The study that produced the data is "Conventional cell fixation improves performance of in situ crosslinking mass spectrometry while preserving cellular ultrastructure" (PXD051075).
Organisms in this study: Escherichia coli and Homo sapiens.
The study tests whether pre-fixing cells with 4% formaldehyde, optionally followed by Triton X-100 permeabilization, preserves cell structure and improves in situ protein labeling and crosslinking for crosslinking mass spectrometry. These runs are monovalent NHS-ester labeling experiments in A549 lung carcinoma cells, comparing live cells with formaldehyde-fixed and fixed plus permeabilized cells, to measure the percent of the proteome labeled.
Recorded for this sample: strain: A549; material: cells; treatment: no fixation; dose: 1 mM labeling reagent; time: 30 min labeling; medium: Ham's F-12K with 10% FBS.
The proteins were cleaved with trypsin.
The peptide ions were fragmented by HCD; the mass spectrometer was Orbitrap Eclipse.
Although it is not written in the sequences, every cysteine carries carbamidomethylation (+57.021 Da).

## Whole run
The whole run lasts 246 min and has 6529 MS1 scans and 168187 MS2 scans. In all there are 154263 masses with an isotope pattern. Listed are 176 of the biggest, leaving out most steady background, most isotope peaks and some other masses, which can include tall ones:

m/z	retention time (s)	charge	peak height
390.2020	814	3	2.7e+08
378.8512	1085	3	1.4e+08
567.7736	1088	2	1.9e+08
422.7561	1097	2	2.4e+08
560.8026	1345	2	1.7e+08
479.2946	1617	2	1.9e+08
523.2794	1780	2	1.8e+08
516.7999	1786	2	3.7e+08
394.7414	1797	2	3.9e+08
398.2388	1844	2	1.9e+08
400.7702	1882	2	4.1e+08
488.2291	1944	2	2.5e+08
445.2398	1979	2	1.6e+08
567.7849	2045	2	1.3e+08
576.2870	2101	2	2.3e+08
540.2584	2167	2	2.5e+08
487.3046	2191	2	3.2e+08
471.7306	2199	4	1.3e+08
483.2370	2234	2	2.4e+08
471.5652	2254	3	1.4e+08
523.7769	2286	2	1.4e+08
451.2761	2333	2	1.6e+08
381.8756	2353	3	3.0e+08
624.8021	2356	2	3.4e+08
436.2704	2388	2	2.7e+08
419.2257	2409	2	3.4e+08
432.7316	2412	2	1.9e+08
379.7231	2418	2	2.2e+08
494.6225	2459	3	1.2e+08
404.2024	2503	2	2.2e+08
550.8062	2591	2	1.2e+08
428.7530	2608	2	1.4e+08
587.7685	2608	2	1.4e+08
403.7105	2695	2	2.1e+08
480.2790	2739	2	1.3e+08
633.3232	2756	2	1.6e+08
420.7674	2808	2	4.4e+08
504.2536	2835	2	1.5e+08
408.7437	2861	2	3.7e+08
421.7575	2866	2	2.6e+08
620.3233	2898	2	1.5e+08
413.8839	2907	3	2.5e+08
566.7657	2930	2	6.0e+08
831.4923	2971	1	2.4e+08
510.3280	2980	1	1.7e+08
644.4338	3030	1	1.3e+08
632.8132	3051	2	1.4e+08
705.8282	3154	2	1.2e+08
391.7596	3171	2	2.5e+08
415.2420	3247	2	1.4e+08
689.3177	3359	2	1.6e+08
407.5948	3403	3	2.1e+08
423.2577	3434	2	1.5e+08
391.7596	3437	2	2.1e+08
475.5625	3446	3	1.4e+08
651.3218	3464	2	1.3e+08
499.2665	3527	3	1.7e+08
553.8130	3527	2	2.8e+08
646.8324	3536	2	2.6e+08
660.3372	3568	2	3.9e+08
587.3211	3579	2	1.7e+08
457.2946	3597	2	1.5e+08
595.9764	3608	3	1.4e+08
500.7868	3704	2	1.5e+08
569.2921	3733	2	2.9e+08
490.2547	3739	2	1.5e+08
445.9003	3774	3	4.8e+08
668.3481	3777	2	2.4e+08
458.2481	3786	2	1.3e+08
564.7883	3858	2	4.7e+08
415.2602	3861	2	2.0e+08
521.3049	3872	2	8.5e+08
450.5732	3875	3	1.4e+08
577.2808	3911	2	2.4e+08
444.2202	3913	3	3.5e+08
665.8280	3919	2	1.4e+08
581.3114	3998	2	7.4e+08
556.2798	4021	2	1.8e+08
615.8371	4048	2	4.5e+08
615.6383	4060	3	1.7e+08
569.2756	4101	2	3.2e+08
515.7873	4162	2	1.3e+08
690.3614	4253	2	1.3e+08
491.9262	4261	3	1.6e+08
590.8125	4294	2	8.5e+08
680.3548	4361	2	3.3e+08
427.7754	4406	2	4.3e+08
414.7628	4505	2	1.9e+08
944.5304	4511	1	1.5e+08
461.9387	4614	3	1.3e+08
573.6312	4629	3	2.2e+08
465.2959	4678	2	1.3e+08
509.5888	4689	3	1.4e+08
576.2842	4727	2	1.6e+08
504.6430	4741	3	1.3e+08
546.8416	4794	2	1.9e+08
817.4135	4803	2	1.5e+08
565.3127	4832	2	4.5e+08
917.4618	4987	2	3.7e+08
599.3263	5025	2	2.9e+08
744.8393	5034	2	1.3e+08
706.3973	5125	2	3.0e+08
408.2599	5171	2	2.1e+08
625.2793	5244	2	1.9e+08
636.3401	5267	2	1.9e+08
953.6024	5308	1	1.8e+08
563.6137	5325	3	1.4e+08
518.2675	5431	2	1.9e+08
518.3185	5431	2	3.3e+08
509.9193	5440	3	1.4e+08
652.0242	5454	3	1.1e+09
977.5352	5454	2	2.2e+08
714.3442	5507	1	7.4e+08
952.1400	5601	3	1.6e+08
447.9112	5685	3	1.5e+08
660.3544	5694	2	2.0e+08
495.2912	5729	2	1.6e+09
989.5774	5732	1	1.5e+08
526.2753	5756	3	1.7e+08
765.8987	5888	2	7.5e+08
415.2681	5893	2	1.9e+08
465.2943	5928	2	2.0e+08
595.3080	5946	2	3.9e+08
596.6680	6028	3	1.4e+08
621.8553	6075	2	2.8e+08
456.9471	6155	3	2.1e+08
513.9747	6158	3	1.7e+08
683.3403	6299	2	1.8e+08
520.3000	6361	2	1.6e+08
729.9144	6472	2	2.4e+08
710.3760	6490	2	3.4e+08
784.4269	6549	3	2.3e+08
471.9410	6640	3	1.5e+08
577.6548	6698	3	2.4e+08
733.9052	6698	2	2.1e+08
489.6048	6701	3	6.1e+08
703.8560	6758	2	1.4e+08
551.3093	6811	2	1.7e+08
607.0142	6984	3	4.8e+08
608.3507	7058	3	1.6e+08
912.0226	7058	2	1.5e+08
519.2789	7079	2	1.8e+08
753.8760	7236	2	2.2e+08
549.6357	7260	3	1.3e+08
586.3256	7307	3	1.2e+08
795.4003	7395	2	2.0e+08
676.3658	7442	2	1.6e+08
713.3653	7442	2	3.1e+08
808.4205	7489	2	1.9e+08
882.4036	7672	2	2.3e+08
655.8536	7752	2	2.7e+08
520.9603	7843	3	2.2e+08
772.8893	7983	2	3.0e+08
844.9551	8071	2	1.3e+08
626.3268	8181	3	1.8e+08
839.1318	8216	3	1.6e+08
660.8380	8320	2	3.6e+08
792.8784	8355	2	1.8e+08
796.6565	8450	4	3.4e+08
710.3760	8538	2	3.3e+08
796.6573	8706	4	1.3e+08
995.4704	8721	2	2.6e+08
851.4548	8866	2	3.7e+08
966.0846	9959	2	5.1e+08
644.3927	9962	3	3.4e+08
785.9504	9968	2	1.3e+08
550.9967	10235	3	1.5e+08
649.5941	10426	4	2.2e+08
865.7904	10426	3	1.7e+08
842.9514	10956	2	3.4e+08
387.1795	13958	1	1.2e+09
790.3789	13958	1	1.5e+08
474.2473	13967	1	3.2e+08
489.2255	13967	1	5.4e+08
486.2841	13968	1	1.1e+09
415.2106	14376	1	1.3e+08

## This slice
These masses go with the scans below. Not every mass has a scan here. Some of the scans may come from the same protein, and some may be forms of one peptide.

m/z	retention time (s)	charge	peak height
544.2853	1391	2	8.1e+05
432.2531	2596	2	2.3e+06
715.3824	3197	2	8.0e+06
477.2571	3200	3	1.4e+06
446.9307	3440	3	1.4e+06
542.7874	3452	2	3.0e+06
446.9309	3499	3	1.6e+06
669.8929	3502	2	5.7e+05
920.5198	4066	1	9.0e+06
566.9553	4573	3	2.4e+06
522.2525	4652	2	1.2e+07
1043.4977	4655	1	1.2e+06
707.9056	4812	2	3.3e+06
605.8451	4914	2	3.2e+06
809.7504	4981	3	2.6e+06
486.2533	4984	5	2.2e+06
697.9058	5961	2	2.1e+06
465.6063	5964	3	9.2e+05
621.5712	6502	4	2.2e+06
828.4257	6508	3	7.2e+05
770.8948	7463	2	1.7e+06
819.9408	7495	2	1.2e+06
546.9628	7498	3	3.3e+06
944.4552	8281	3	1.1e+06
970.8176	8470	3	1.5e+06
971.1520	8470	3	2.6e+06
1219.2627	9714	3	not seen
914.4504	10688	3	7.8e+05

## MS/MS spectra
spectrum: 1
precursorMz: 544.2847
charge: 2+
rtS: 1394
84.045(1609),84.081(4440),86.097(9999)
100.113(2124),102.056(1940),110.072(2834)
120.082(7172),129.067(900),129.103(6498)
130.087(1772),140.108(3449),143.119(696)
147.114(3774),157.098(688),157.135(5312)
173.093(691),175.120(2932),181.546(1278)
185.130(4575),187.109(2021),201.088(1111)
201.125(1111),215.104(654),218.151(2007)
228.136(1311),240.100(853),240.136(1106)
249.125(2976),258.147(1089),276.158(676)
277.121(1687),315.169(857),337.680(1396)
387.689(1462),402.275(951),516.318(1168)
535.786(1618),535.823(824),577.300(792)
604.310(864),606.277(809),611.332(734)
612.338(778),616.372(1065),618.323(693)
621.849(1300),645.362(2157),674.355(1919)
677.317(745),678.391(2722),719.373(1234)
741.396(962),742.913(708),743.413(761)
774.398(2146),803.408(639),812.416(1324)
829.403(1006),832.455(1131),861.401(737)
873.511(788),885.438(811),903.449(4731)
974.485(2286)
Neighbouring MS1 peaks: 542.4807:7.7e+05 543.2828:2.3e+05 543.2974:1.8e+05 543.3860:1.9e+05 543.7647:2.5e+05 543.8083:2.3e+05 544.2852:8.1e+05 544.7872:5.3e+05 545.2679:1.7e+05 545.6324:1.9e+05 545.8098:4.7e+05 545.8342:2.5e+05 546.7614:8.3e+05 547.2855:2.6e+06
Fragment matches: imm. L/I (86.10); y1-H2O (129.10); a2 (157.14); y7 (903.45); b2 (185.13); imm. K-NH3 (84.08); y1 (147.11); y8 (974.49); y5 (645.36); y6 (774.40); y2 (218.15); imm. E (102.06); y1-NH3 (130.09); imm. E-H2O (84.05); y4 (516.32); y2-NH3 (201.13); y3 (402.28); y7-H2O (885.44)
Matches:
1. LAEEENK[Propionyl]AK | highly likely
Protein: Peptidyl-prolyl cis-trans isomerase FKBP4 (FKBP4, Q02790)

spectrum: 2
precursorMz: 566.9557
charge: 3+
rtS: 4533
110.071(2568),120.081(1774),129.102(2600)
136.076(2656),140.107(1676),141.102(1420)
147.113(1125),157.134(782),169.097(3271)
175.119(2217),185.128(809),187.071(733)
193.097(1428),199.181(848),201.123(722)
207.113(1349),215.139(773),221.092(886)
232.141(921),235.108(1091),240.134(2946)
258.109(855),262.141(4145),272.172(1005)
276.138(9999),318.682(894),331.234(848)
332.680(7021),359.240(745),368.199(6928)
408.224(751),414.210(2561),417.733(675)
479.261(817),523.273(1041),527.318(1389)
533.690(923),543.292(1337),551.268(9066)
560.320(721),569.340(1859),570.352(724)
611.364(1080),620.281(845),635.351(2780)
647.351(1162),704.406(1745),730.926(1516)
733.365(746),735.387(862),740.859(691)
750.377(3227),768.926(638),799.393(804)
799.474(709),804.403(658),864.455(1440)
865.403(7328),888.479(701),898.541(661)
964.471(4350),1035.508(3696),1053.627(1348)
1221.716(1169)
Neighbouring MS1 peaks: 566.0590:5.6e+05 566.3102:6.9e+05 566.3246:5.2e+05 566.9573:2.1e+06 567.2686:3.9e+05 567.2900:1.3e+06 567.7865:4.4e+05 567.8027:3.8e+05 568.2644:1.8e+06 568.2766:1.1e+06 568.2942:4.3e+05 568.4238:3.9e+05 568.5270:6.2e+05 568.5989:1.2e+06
Fragment matches: b5 2+ (276.14); b5 (551.27); y7 (865.40); b6 2+ (332.68); b7 2+ (368.20); y8 (964.47); y9 (1035.51); y6 (750.38); y5 (635.35); imm. H (110.07); b4 (414.21); y1 (175.12); imm. F (120.08); a5 (523.27); b7 (735.39); int. GEA (258.11); int. LA (185.13); int. LA-CO (157.13); y3 (359.24); int. GE (187.07); b8 2+ (417.73)
Matches:
1. RGEAHLAVN[Deamidated]DFELAR | almost certain
Protein: Peptidyl-prolyl cis-trans isomerase FKBP4 (FKBP4, Q02790)

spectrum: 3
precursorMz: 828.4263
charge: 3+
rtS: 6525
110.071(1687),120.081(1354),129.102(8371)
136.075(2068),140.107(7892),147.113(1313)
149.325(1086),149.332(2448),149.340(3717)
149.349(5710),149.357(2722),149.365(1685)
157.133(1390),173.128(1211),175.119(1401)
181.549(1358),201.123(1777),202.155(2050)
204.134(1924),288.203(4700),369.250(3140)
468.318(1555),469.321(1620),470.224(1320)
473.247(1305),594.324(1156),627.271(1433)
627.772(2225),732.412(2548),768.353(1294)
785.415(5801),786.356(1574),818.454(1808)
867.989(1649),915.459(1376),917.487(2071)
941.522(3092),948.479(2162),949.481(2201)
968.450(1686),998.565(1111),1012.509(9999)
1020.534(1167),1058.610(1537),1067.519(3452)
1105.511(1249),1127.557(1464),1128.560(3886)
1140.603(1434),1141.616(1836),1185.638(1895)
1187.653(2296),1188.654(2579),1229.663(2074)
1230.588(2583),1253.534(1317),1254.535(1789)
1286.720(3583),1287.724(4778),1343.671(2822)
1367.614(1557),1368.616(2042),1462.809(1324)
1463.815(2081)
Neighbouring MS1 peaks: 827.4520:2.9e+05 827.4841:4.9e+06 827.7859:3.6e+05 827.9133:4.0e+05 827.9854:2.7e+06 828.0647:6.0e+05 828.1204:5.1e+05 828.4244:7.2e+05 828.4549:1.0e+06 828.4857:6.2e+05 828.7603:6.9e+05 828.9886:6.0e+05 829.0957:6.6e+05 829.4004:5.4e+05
Fragment matches: y10 (1012.51); y1-H2O (129.10); b9 (1067.52); b11 (1343.67); b10 (1230.59); imm. Y (136.08); y2 (204.13); y11 isotope (1141.62); imm. H (110.07); b8 (968.45); y11 (1140.60); y9 (915.46); imm. F (120.08); y1 (147.11); y6 (594.32)
Matches:
1. MEK[Propionyl]GEHSIVYLKPSYAFGSVGK | less likely
Protein: Peptidyl-prolyl cis-trans isomerase FKBP4 (FKBP4, Q02790), if the peptide is right

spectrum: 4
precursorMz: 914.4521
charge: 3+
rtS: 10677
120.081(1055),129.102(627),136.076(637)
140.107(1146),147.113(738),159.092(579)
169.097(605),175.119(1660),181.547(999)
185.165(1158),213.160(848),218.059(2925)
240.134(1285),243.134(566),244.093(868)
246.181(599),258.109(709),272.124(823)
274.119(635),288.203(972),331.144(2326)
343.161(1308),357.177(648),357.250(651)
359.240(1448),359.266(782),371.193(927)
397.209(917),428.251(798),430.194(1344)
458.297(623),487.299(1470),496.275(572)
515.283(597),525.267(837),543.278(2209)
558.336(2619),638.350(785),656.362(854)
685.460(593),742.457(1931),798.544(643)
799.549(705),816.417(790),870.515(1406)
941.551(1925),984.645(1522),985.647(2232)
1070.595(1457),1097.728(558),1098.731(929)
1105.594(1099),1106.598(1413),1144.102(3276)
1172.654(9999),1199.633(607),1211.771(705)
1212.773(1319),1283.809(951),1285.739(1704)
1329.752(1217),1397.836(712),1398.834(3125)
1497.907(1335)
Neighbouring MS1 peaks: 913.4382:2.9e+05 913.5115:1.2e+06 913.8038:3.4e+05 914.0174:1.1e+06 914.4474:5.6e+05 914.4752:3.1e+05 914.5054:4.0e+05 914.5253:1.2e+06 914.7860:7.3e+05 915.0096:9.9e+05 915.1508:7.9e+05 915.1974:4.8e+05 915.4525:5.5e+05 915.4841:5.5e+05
Fragment matches: y5 (558.34); y6 (742.46); y8 (941.55); y1 (175.12); y4 (487.30); y9 (1070.60); y3 (359.24); y7 (870.52); a2 (185.17); imm. F (120.08); y2 (288.20); b2 (213.16); imm. Y (136.08); y10 (1199.63); imm. W (159.09)
Matches:
1. IVSWLEYESSFSNEEAQK[Propionyl]AQALR | highly likely
Protein: Peptidyl-prolyl cis-trans isomerase FKBP4 (FKBP4, Q02790)

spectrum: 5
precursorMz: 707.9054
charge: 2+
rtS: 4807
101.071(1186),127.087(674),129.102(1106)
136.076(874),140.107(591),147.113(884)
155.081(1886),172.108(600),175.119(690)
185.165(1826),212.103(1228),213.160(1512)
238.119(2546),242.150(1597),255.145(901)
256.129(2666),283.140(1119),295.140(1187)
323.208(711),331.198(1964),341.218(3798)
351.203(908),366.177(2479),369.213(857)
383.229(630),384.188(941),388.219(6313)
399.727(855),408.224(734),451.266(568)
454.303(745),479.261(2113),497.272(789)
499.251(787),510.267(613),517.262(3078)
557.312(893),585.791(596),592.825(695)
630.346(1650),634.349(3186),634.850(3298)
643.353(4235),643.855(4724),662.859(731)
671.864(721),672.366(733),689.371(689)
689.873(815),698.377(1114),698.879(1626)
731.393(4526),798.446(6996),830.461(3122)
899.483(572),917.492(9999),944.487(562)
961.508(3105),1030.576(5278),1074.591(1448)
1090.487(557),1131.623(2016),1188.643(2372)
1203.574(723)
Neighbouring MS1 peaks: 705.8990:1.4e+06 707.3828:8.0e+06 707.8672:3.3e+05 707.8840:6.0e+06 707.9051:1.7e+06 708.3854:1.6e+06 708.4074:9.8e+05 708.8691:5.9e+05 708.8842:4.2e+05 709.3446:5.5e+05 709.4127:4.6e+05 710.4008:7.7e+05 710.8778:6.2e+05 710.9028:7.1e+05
Fragment matches: y7 (798.45); b3 (341.22); b11 2+ (634.85); y8 (961.51); a2 (185.17); b2 (213.16); y9 (1074.59); imm. Q (101.07); y1-H2O (129.10); y6 2+ (351.20); y1 (147.11); imm. Y (136.08); y7 2+ (399.73); b4 (454.30); b3-H2O (323.21); int. PNNK[Propionyl] (510.27); y8-NH3 (944.49)
Matches:
1. VLQLYPNNK[Propionyl]AAK | highly likely
Protein: Peptidyl-prolyl cis-trans isomerase FKBP4 (FKBP4, Q02790)

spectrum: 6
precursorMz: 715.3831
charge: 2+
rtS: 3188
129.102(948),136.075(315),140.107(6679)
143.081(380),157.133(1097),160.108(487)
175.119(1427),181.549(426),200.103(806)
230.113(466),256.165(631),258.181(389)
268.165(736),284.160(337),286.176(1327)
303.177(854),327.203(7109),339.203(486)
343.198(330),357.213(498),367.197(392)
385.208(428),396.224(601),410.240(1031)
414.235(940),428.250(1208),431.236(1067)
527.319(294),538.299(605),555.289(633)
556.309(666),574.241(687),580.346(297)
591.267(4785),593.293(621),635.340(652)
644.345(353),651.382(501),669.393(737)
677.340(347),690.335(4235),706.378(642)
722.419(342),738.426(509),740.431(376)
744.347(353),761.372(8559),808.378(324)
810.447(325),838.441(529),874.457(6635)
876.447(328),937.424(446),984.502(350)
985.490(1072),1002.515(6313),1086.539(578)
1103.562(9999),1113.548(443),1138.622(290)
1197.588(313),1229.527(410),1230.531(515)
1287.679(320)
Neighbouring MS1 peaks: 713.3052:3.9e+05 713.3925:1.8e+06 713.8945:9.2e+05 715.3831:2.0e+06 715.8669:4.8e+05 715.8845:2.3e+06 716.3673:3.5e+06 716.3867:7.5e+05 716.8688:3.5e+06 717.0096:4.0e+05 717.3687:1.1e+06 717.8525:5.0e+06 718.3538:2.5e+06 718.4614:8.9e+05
Fragment matches: y9 (1103.56); y6 (761.37); b3 (327.20); y7 (874.46); y8 (1002.52); y4 (591.27); y5 (690.34); y1 (175.12); int. K[Propionyl]T (286.18); b4 (428.25); y8-NH3 (985.49); y3 (431.24); b4-H2O (410.24); int. K[Propionyl]TQ (414.24); y2 (303.18); b6 (669.39); int. K[Propionyl]T-H2O (268.17); y4-NH3 (574.24); b5 (556.31); y10-H2O 2+ (635.34); precursor-H2O 2+ (706.38); b10-H2O 2+ (555.29); int. AK[Propionyl] (256.17); b5-H2O (538.30); int. K[Propionyl]TQ-H2O (396.22); y9-NH3 (1086.54); b6-H2O (651.38); int. AK[Propionyl]T (357.21); int. AK[Propionyl]T-H2O (339.20); int. TQ (230.11); int. K[Propionyl]T-CO (258.18); b2 (143.08); b7 (740.43); y10 2+ (644.35); y6-NH3 (744.35); b7-H2O (722.42); int. TQL (343.20); y10 (1287.68); int. K[Propionyl]TQL (527.32)
Matches:
1. AAK[Propionyl]TQLAVCQQR | highly likely
Protein: Peptidyl-prolyl cis-trans isomerase FKBP4 (FKBP4, Q02790)

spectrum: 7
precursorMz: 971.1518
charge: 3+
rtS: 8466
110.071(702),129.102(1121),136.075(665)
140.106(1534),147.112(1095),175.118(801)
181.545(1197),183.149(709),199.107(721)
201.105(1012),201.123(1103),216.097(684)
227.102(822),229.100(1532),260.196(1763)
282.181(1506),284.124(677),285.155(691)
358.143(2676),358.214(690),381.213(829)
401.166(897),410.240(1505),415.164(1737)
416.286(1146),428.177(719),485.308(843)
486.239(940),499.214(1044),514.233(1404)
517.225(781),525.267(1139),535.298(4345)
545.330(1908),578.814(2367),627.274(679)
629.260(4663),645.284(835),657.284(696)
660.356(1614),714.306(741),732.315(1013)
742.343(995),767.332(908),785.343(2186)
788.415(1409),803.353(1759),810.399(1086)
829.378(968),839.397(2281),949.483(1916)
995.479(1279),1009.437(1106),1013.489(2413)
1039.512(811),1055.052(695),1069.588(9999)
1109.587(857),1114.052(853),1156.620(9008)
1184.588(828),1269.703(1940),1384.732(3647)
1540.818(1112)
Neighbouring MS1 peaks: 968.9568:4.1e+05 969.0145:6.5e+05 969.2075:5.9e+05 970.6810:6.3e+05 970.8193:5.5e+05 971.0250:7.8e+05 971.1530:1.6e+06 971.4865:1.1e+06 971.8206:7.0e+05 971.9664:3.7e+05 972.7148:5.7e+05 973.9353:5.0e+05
Fragment matches: y9 (1069.59); y10 (1156.62); int. PMEGVD (629.26); y9 2+ (535.30); y12 (1384.73); int. PME (358.14); b11 (1013.49); y10 2+ (578.81); b9-H2O (785.34); y11 (1269.70); y17 2+ (949.48); y5 (545.33); y2 (260.20); b9 (803.35); int. PMEG (415.16); y6 (660.36); int. PM (229.10); int. PK[Propionyl] (282.18); int. PK[Propionyl]Q (410.24); y7 (788.42); int. PMEGV (514.23); b11-H2O (995.48); y4 (416.29); int. PK[Propionyl]QD (525.27); y1-H2O (129.10); y14 (1540.82); int. IS (201.12); y1 (147.11); b6-H2O (499.21); b8 (732.32); int. PM-CO (201.11); int. EGVD (401.17); b7 (645.28); b6 (517.23); b8-H2O (714.31); b5-H2O (428.18); int. QS (216.10); b7-H2O (627.27); b3-H2O (284.12)
Matches:
1. ATESGAQSAPLPMEGVDISPK[Propionyl]QDEGVLK at M+1 | highly likely
Protein: Peptidyl-prolyl cis-trans isomerase FKBP4 (FKBP4, Q02790)

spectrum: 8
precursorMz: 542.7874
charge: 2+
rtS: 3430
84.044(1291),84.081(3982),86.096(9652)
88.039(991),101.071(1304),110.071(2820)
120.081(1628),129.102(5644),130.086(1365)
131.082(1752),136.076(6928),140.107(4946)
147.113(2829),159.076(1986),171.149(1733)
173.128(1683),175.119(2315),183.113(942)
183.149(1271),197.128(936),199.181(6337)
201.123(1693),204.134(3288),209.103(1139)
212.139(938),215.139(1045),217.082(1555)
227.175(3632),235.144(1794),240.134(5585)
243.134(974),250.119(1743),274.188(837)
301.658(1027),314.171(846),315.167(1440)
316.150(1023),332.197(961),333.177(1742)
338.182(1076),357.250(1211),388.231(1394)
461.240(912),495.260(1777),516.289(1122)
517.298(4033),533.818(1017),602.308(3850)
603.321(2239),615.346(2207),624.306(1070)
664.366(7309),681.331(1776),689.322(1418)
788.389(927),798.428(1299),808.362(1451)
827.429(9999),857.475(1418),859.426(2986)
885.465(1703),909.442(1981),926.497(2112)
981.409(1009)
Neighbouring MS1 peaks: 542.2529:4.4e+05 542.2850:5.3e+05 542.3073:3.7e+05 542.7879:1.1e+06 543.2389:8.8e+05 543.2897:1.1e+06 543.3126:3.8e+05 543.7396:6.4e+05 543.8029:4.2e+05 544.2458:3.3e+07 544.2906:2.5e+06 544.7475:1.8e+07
Fragment matches: y6 (827.43); y5 (664.37); imm. Y (136.08); y1-H2O (129.10); b3-H2O (240.13); y4 (517.30); imm. K-NH3 (84.08); y2 (204.13); y1 (147.11); y7 (926.50); b2 (159.08); int. YFK[Propionyl] (495.26); a2 (131.08); y3 (333.18); imm. F (120.08); y3-H2O (315.17); y1-NH3 (130.09); imm. E-H2O (84.04); int. YFK[Propionyl]E (624.31); y3-NH3 (316.15); int. FK[Propionyl]E (461.24)
Matches:
1. GTVYFK[Propionyl]EGK | highly likely
Protein: Peptidyl-prolyl cis-trans isomerase FKBP4 (FKBP4, Q02790)

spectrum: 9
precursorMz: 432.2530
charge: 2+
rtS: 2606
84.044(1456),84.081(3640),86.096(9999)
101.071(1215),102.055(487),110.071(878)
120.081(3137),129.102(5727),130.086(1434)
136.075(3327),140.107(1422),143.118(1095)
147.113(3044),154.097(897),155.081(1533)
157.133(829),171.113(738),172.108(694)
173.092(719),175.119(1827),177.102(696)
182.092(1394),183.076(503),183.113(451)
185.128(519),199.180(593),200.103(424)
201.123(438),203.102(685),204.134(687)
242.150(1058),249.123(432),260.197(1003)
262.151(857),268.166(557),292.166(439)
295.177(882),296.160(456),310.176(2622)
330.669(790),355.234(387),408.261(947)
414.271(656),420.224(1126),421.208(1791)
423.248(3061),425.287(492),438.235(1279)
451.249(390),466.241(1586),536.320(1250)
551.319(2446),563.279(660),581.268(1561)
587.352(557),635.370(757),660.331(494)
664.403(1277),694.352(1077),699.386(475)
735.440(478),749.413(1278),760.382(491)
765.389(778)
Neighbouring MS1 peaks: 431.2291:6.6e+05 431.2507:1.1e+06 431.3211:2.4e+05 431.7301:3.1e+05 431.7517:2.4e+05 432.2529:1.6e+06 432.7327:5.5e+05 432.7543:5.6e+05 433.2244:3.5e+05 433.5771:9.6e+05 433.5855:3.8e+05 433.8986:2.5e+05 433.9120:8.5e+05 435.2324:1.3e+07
Fragment matches: imm. L/I (86.10); y1-H2O (129.10); imm. K-NH3 (84.08); imm. Y (136.08); precursor-H2O 2+ (423.25); y1 (147.11); y2 (310.18); y4 (551.32); y3-NH3 (421.21); imm. Q-NH3 (84.04); y1-NH3 (130.09); b2-H2O (182.09); y3 (438.24); y5 (664.40); b5-H2O (536.32); a1 (101.07); y3-H2O (420.22); int. LQ (242.15); b4-H2O (408.26); b3-H2O (295.18); int. AL-CO (157.13); a2 (172.11); int. AL (185.13); b2-NH3 (183.08); y6 (735.44); b6-H2O (699.39); b3-NH3 (296.16); y2-H2O (292.17); b2 (200.10); int. LLQ (355.23)
Matches:
1. QALLQYK | almost certain
Protein: Peptidyl-prolyl cis-trans isomerase FKBP4 (FKBP4, Q02790)
Further peaks fit a co-eluting peptide: VAIDAGYR/2 at m/z 432.73, with b2 (171.11); y1 (175.12); y4 (466.24); y5 (581.27); y6 (694.35); y7 (765.39)

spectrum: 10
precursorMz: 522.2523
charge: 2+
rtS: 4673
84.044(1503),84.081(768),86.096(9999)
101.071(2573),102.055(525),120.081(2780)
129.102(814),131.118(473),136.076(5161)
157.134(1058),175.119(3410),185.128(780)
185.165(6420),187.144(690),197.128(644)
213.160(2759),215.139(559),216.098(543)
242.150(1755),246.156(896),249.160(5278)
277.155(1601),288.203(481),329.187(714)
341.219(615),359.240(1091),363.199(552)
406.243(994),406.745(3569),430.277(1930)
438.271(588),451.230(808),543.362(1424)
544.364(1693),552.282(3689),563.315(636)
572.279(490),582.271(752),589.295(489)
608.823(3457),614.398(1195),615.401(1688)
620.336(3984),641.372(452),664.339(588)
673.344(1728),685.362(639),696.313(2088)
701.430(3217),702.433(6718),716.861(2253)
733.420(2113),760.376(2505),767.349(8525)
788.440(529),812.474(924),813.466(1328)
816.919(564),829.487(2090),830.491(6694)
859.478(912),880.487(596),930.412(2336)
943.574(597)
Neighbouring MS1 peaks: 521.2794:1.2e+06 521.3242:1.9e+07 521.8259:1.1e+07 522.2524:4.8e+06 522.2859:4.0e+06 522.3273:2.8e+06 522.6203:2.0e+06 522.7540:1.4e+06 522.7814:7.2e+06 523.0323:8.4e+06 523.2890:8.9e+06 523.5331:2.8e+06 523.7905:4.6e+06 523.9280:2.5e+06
Fragment matches: imm. L/I (86.10); y6 (767.35); a2 (249.16); imm. Y (136.08); y1 (175.12); imm. F (120.08); y7 (930.41); y5 (696.31); b2 (277.16); imm. E-H2O (84.04); y3 (451.23); y4 (582.27); imm. E (102.06)
Matches:
1. LYANMFER | almost certain
Protein: Peptidyl-prolyl cis-trans isomerase FKBP4 (FKBP4, Q02790)
Further peaks fit a co-eluting peptide: VLQSALAAIR/2 at m/z 521.32, with b2 (213.16); y2 (288.20); b3 (341.22); y3 (359.24); y4 (430.28); y5 (543.36); y6 (614.40); y7 (701.43); y8 (829.49)

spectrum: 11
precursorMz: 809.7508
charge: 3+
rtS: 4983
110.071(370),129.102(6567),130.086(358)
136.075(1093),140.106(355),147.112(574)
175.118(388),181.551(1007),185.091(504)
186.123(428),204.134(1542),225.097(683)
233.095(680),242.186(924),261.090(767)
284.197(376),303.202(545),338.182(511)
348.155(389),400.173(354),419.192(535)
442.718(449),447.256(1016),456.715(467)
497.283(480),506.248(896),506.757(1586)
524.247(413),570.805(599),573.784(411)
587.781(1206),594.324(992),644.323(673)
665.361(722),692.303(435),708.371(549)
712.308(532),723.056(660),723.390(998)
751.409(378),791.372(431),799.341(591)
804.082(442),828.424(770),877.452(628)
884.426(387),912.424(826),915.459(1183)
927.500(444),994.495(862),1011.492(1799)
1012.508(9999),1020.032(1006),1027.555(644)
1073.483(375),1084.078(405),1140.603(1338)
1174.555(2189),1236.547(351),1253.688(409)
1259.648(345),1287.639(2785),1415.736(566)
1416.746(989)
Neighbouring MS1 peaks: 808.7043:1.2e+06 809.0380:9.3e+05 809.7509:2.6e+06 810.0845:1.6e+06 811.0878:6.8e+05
Fragment matches: y10 (1012.51); y1-H2O (129.10); b11 (1287.64); b10 (1174.56); b9 (1011.49); y10 2+ (506.76); y2 (204.13); y11 (1140.60); b10 2+ (587.78); y9 (915.46); imm. Y (136.08); y5 (447.26); y19 2+ (1020.03); y20 3+ isotope (723.39); y6 (594.32); y13 (1416.75); int. LK (242.19); b9 2+ (506.25); y10-H2O (994.50); b8 (912.42); y8 (828.42); b2 (261.09); y7 (665.36); int. HS (225.10); a2 (233.10); b11 2+ (644.32); y20 3+ (723.06); y11 2+ (570.81); b7 (799.34); y1 (147.11); b12 (1415.74); b12 2+ (708.37); y3 (303.20); int. PSYA (419.19); b6 (712.31); int. HSI (338.18); int. PS (185.09); b8 2+ (456.72); precursor-NH3 3+ (804.08); y2-H2O (186.12); y12 (1253.69); y20 2+ (1084.08); int. PSY (348.16); a8 (884.43); imm. H (110.07); y1-NH3 (130.09); b7 2+ (400.17); a11 (1259.65)
Matches:
1. MEKGEHSIVYLKPSYAFGSVGK | almost certain
Protein: Peptidyl-prolyl cis-trans isomerase FKBP4 (FKBP4, Q02790)

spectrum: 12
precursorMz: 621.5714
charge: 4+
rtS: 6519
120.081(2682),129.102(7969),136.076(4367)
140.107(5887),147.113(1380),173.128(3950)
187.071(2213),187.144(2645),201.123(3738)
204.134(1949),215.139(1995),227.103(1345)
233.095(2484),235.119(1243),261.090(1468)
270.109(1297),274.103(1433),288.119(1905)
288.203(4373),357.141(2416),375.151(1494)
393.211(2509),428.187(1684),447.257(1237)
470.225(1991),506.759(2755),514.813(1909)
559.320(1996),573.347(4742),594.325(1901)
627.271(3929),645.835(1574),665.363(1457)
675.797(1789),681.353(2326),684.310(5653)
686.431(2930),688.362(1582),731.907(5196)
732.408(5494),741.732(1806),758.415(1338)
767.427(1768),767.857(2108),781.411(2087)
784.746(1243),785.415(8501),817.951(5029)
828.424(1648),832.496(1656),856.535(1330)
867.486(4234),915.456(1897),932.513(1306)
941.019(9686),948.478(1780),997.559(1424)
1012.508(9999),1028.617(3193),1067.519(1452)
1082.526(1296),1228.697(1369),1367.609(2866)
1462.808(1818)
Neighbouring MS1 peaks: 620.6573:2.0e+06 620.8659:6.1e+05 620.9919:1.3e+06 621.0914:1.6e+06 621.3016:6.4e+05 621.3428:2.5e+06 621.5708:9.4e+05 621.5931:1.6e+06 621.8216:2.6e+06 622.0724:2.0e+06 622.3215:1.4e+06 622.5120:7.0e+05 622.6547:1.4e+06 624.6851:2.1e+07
Against scan 11, the neutral mass is about 56.03 Da heavier. Shared peaks include that scan's y2, y5, y6, y7, y8, y9, y10 and y10 2+. Shifted by that mass, divided by the ion's charge: scan 11's b7 2+ to 428.19, b9 to 1067.52, y20 3+ to 741.73.
Fragment matches: y10 (1012.51); y1-H2O (129.10); imm. Y (136.08); y10 2+ (506.76); imm. F (120.08); a2 (233.10); y2 (204.13); y6 (594.33); y9 (915.46); y20 3+ (741.73); b7 2+ (428.19); y8 (828.42); b2 (261.09); y7 (665.36); b9 (1067.52); y1 (147.11); y14 2+ (758.42); b19-NH3 2+ (1082.53); y21 3+ (784.75); y5 (447.26)
Matches:
1. MEK[Propionyl]GEHSIVYLKPSYAFGSVGK | highly likely
Protein: Peptidyl-prolyl cis-trans isomerase FKBP4 (FKBP4, Q02790)

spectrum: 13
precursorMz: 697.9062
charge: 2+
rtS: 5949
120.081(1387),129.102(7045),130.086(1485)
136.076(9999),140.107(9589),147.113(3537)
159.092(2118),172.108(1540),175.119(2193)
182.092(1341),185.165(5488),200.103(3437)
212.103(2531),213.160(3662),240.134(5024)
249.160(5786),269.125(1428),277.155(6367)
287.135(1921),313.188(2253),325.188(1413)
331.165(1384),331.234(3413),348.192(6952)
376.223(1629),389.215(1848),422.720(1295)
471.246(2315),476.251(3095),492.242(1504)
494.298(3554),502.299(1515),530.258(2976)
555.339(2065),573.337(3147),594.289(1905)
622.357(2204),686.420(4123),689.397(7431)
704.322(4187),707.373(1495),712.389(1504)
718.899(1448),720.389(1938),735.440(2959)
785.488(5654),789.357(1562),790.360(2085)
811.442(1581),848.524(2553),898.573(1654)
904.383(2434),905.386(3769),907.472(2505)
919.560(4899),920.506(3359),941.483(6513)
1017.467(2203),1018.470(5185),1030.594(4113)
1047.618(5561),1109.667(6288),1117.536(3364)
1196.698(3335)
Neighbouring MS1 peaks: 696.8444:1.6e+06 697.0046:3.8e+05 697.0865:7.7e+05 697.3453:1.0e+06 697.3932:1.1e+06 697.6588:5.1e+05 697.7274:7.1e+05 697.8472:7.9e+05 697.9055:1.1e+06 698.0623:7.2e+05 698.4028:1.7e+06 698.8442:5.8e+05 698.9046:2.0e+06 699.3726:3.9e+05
Fragment matches: imm. Y (136.08); precursor-NH3 2+ (689.40); y1-H2O (129.10); b2 (348.19); y8 (1047.62); y7 (919.56); y8-NH3 (1030.59); y3 (494.30); y1 (147.11); y2 (331.23); b3 (476.25); b4-NH3 (530.26); y5 (735.44); y6 (848.52); int. QAL (313.19); y4 (622.36); y1-NH3 (130.09); b2-NH3 (331.17)
Matches:
1. YK[Propionyl]QALLQYK[Propionyl]K | highly likely
Protein: Peptidyl-prolyl cis-trans isomerase FKBP4 (FKBP4, Q02790)

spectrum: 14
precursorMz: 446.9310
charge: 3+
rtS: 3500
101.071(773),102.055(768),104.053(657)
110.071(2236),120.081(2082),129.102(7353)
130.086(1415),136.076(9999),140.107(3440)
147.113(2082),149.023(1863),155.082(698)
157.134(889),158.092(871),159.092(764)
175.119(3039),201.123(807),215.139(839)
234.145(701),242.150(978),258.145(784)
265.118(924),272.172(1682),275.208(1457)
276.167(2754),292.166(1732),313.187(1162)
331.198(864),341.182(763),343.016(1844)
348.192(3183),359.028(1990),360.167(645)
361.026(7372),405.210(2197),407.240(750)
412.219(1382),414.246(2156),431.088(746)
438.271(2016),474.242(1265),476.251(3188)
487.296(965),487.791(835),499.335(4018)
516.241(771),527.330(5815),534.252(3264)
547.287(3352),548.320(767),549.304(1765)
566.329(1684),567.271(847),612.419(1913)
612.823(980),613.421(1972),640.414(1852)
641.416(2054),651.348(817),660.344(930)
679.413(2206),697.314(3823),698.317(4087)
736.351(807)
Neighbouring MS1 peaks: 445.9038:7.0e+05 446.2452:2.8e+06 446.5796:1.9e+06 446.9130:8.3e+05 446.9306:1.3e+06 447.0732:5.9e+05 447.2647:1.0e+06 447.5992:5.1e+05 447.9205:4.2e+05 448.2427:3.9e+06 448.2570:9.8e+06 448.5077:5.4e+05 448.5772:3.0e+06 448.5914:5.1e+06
Relative to scan 13, the neutral mass is about 56.03 Da lighter. Recurring here: that scan's b2, b3 and y1. Shifted by that mass: that scan's y2 to 275.21, y3 to 438.27, y4 to 566.33, y5 to 679.41.
Fragment matches: imm. Y (136.08); y1-H2O (129.10); b4 (547.29); b3 (476.25); b2 (348.19); y5 (679.41); y1 (147.11); y3 (438.27); y4-NH3 (549.30); y4 (566.33); y2 (275.21); y1-NH3 (130.09); int. QAL (313.19); y8-NH3 2+ (487.79); imm. Q (101.07); y4-H2O (548.32)
Matches:
1. YK[Propionyl]QALLQYKK | highly likely
Protein: Peptidyl-prolyl cis-trans isomerase FKBP4 (FKBP4, Q02790)

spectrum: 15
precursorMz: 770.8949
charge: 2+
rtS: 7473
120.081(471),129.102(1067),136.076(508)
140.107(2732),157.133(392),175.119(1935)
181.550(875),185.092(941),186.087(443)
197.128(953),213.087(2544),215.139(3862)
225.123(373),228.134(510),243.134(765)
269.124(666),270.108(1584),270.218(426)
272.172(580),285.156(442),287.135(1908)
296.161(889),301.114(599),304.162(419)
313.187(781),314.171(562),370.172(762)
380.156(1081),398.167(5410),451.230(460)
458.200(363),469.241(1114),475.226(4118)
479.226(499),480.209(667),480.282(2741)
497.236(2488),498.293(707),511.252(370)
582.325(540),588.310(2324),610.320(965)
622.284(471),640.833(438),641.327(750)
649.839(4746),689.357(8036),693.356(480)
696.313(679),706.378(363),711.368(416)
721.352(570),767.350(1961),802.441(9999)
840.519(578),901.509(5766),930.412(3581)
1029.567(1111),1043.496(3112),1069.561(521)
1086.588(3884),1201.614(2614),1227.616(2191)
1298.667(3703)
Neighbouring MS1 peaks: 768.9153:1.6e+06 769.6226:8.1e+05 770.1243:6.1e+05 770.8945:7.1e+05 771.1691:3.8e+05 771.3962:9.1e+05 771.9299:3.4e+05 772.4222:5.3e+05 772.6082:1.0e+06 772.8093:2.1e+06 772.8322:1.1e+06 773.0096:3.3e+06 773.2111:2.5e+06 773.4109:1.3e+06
Relative to scan 10, this peptide measures about 497.29 Da heavier. Shared peaks include that scan's y1, y3, y5, y6 and y7.
Fragment matches: y7 (930.41); y8 (1043.50); b3-H2O (480.28); y9 (1227.62); y6 (767.35); y1 (175.12); y2-NH3 (287.14); b2-H2O (296.16); b3 (498.29); y5 (696.31); b2 (314.17); imm. Y (136.08); imm. F (120.08); y3 (451.23); y2 (304.16); y10 2+ (706.38)
Matches:
1. EK[Propionyl]K[Propionyl]LYANMFER | highly likely
Protein: Peptidyl-prolyl cis-trans isomerase FKBP4 (FKBP4, Q02790)

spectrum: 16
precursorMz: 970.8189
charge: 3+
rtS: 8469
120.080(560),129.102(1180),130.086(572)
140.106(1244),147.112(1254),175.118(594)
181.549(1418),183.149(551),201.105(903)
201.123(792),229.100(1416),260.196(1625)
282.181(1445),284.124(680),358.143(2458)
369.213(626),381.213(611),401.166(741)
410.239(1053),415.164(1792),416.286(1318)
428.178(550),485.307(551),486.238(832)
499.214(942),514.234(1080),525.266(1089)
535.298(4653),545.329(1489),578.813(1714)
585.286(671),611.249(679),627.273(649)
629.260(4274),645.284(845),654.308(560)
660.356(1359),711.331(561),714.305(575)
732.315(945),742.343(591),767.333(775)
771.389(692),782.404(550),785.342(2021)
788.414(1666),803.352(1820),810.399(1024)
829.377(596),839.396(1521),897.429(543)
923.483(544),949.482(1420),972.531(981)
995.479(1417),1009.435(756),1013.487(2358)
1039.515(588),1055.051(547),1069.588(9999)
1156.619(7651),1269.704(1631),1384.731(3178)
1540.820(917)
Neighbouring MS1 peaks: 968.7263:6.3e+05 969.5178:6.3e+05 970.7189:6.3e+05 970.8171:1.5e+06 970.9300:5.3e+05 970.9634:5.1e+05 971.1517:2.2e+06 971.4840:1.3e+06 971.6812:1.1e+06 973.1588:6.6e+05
Fragment matches: y9 (1069.59); y10 (1156.62); y9 2+ (535.30); int. PMEGVD (629.26); y12 (1384.73); int. PME (358.14); b11 (1013.49); b9-H2O (785.34); b9 (803.35); int. PMEG (415.16); y10 2+ (578.81); y7 (788.41); y11 (1269.70); y2 (260.20); y5 (545.33); int. PK[Propionyl] (282.18); y17 2+ (949.48); b11-H2O (995.48); int. PM (229.10); y6 (660.36); y4 (416.29); y1 (147.11); y1-H2O (129.10); int. PK[Propionyl]QD (525.27); int. PMEGV (514.23); int. PK[Propionyl]Q (410.24); y8 (972.53); b8 (732.32); b6-H2O (499.21); y14 (1540.82); int. PM-CO (201.11); b7 (645.28); int. IS (201.12); int. EGVD (401.17); y7-NH3 (771.39); b3-H2O (284.12); b7-H2O (627.27); int. SPK[Propionyl] (369.21); b8-H2O (714.31); y1-NH3 (130.09); int. PK[Propionyl]QDEG (711.33); int. PK[Propionyl]QDE (654.31); b5-H2O (428.18)
Matches:
1. ATESGAQSAPLPMEGVDISPK[Propionyl]QDEGVLK | highly likely
Protein: Peptidyl-prolyl cis-trans isomerase FKBP4 (FKBP4, Q02790)

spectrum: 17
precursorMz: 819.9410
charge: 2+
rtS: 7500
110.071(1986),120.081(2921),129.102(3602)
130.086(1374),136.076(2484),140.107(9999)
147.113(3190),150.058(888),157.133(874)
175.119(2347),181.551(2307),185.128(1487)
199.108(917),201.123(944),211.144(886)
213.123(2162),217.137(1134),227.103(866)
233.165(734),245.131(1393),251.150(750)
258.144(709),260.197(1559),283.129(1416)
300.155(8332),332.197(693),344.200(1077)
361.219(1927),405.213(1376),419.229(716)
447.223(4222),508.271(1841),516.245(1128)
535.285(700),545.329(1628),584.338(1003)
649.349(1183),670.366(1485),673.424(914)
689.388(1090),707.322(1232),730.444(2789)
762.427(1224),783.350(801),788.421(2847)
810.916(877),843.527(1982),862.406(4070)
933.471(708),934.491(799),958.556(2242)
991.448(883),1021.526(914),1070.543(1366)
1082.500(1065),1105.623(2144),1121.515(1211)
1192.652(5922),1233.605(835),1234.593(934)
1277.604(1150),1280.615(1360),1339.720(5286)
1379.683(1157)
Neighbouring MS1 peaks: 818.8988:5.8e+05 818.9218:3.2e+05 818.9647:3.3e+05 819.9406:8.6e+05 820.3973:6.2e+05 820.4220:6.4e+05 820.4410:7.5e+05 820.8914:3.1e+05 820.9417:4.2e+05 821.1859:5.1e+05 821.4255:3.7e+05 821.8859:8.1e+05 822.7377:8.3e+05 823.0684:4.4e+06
Fragment matches: b2 (300.16); y11 (1192.65); y12 (1339.72); b3 (447.22); y1-H2O (129.10); y1 (147.11); imm. F (120.08); y7 (730.44); y9 (958.56); y10 (1105.62); y8 (843.53); y5 (545.33); y2 (260.20); y12 2+ (670.37); b2-NH3 (283.13); y1-NH3 (130.09); b11 (1280.62); y13 2+ (762.43); b12 (1379.68); b4-H2O (516.25); y6 (673.42); a3 (419.23); int. K[Propionyl]F (332.20)
Matches:
1. DK[Propionyl]FSFDLGKGEVIK | highly likely
Protein: Peptidyl-prolyl cis-trans isomerase FKBP4 (FKBP4, Q02790)

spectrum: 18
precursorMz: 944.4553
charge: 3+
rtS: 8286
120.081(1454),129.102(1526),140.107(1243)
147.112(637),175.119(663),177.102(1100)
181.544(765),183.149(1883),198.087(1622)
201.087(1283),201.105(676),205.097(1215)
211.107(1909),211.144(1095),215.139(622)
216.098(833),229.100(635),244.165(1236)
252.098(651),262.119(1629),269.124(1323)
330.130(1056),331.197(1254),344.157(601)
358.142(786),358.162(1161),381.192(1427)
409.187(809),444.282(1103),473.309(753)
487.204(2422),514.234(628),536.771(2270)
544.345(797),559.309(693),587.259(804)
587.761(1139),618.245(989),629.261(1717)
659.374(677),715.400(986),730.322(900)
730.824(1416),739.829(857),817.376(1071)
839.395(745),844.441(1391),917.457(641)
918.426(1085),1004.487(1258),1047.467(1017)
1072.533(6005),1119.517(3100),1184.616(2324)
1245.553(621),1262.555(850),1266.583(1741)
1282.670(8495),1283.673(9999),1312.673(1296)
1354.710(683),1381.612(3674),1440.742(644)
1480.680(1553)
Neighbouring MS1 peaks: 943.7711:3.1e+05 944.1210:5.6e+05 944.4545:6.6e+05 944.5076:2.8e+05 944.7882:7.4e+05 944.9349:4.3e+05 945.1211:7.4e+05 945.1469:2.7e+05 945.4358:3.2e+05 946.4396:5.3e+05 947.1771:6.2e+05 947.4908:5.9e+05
Fragment matches: y12 isotope (1283.67); y12 (1282.67); y10 (1072.53); y10 2+ (536.77); int. PMEGVD (629.26); int. SGA-H2O (198.09); y1-H2O (129.10); b14-H2O 2+ isotope (730.82); y8 (844.44); y3 (331.20); y2 (244.17); b11-H2O 2+ isotope (587.76); y4 (444.28); b8 (918.43); b7 (817.38); int. AEE (330.13); b9 (1047.47); y7 (715.40); b14-H2O 2+ (730.32); b12 (1262.56); int. SGA (216.10); b7 2+ (409.19); b11-H2O 2+ (587.26); int. PME (358.14); y5 (559.31); y14 (1440.74); y1 (147.11); int. PMEGV (514.23); int. SGAQ (344.16)
Matches:
1. TAEEMK[Propionyl]ATESGAQSAPLPMEGVDISPK at M+1 | highly likely
Protein: Peptidyl-prolyl cis-trans isomerase FKBP4 (FKBP4, Q02790)

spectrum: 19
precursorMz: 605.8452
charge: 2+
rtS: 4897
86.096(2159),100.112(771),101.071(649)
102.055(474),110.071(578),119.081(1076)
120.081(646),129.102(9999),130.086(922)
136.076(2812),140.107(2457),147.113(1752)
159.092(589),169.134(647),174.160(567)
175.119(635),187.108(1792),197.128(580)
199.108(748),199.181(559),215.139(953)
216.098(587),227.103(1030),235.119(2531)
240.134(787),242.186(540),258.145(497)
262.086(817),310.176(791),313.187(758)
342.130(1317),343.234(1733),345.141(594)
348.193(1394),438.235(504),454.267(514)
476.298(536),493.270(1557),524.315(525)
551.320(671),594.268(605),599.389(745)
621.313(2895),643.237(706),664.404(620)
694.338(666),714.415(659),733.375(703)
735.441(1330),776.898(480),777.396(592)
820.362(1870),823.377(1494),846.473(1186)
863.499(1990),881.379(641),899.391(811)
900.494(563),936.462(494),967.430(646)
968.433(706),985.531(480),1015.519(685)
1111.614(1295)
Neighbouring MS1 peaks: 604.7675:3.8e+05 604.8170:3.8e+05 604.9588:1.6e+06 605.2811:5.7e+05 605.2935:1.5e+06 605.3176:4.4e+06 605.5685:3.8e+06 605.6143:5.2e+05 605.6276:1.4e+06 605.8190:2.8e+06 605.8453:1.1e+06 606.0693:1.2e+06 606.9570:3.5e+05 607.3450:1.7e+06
Relative to scan 14, the neutral mass is about 128.10 Da lighter. Shared peaks include that scan's b2 and y1. Moved by the same mass: that scan's y3 to 310.18 (y2 here), y4 to 438.24 (y3 here), y5 to 551.32 (y4 here).
Fragment matches: y1-H2O (129.10); imm. Y (136.08); imm. L/I (86.10); y7 (863.50); y1 (147.11); b2 (348.19); y6 (735.44); y7-NH3 (846.47); y1-NH3 (130.09); y2 (310.18); int. QAL (313.19); y4 (551.32); imm. Q (101.07); y5 (664.40); y8 2+ (524.32); y3 (438.24)
Matches:
1. YK[Propionyl]QALLQYK | highly likely
Protein: Peptidyl-prolyl cis-trans isomerase FKBP4 (FKBP4, Q02790)

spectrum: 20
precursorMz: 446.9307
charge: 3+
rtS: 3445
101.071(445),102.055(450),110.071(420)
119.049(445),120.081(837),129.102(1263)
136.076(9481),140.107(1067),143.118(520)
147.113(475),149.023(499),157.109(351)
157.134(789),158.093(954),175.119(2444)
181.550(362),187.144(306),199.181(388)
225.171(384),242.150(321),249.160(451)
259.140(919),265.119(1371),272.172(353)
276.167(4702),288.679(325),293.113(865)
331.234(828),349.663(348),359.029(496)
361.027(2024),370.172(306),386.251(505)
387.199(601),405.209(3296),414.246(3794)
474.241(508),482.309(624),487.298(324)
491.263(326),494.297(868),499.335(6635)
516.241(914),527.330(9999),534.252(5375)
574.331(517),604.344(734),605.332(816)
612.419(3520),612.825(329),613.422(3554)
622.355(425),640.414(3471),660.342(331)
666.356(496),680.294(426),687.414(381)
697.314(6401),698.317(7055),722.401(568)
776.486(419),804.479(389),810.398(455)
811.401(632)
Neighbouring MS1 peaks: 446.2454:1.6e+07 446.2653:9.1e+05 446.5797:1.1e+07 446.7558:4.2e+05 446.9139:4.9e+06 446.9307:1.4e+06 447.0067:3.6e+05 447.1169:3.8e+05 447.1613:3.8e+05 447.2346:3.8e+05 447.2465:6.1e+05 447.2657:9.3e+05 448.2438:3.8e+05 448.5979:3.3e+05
Compared with scan 13, the neutral mass is about 56.03 Da lighter. Recurring here: scan 13's y1, y2, y3 and y4.
Fragment matches: imm. Y (136.08); b7-H2O 2+ (414.25); y1-H2O (129.10); y3 (494.30); y2 (331.23); y4-NH3 (605.33); b5 (604.34); y1 (147.11); imm. Q (101.07); y4 (622.36); b4 (491.26)
Matches:
1. YKQALLQYK[Propionyl]K | more likely than not
Protein: Peptidyl-prolyl cis-trans isomerase FKBP4 (FKBP4, Q02790), if the peptide is right

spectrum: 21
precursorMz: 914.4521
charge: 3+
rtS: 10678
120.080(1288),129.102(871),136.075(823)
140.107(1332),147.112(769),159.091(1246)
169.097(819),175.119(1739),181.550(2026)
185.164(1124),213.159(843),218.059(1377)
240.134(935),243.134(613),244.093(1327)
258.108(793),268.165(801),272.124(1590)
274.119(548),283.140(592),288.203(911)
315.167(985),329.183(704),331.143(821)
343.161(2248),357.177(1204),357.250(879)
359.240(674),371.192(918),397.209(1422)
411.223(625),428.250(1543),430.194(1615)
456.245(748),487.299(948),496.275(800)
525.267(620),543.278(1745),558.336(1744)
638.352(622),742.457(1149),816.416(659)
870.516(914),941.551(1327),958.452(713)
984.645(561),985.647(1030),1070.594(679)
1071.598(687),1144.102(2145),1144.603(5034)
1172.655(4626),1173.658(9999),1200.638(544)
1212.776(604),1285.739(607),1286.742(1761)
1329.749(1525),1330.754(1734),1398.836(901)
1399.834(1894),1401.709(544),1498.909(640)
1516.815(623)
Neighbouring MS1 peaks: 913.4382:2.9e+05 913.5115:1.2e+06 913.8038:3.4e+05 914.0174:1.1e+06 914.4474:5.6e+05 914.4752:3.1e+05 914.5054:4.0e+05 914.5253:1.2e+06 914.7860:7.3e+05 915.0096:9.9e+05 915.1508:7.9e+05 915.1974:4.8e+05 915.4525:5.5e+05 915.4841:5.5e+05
Fragment matches: y5 (558.34); y1 (175.12); y8 (941.55); imm. F (120.08); imm. W (159.09); y6 (742.46); a2 (185.16); y4 (487.30); y7 (870.52); y2 (288.20); b2 (213.16); imm. Y (136.08); y9 isotope (1071.60); y9 (1070.59); y3 (359.24)
Matches:
1. IVSWLEYESSFSNEEAQK[Propionyl]AQALR | about even
Protein: Peptidyl-prolyl cis-trans isomerase FKBP4 (FKBP4, Q02790), if the peptide is right

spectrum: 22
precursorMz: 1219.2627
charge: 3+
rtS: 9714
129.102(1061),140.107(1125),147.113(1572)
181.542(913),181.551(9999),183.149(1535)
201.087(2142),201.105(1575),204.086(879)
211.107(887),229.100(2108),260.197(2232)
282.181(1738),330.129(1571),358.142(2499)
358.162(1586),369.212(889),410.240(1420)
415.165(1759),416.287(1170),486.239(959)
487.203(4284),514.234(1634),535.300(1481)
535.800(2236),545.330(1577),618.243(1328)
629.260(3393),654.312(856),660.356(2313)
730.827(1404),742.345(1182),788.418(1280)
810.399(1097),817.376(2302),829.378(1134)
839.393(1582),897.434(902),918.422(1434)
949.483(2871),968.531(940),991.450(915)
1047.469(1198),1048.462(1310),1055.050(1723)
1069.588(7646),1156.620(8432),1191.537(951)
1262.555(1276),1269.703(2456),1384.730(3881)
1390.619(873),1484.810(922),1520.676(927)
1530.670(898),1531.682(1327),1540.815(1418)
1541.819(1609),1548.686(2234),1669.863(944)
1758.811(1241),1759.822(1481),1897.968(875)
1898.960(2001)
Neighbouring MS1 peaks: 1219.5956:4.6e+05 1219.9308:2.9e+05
Fragment matches: -
Matches: not identified

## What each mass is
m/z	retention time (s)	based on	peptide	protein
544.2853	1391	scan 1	LAEEENK[Propionyl]AK	FKBP4
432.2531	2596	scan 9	QALLQYK	FKBP4
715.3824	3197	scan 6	AAK[Propionyl]TQLAVCQQR	FKBP4
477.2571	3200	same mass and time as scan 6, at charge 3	AAK[Propionyl]TQLAVCQQR	FKBP4
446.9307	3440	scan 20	YKQALLQYK[Propionyl]K (uncertain)	FKBP4, if the peptide is right
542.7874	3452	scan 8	GTVYFK[Propionyl]EGK	FKBP4
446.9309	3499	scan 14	YK[Propionyl]QALLQYKK	FKBP4
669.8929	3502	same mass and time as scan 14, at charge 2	YK[Propionyl]QALLQYKK	FKBP4
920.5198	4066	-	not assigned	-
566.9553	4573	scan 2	RGEAHLAVN[Deamidated]DFELAR	FKBP4
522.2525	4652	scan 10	LYANMFER	FKBP4
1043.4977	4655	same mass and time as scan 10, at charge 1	LYANMFER	FKBP4
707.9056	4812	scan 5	VLQLYPNNK[Propionyl]AAK	FKBP4
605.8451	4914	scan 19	YK[Propionyl]QALLQYK	FKBP4
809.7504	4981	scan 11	MEKGEHSIVYLKPSYAFGSVGK	FKBP4
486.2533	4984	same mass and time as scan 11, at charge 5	MEKGEHSIVYLKPSYAFGSVGK	FKBP4
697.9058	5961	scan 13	YK[Propionyl]QALLQYK[Propionyl]K	FKBP4
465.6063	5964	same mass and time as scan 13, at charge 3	YK[Propionyl]QALLQYK[Propionyl]K	FKBP4
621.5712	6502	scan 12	MEK[Propionyl]GEHSIVYLKPSYAFGSVGK	FKBP4
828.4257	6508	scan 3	MEK[Propionyl]GEHSIVYLKPSYAFGSVGK (only a guess)	FKBP4, if the peptide is right
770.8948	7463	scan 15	EK[Propionyl]K[Propionyl]LYANMFER	FKBP4
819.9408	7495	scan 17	DK[Propionyl]FSFDLGKGEVIK	FKBP4
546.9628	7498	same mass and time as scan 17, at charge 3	DK[Propionyl]FSFDLGKGEVIK	FKBP4
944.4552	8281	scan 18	TAEEMK[Propionyl]ATESGAQSAPLPMEGVDISPK at M+1	FKBP4
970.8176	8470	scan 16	ATESGAQSAPLPMEGVDISPK[Propionyl]QDEGVLK	FKBP4
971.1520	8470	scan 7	ATESGAQSAPLPMEGVDISPK[Propionyl]QDEGVLK at M+1	FKBP4
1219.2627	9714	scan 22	not assigned	-
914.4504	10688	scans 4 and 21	IVSWLEYESSFSNEEAQK[Propionyl]AQALR	FKBP4

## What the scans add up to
- Scans 1, 2, 4, 5, 6, 7, 8, 9, 10, 11, 12, 13, 14, 15, 16, 17, 18 and 19: 15 peptides of Peptidyl-prolyl cis-trans isomerase FKBP4 (FKBP4, Q02790). These scans cover residues 2-35, 75-88, 211-232, 277-318, 359-373, 379-399 and 407-426 of its 459 residues. Scans 3, 20 and 21 may belong here too.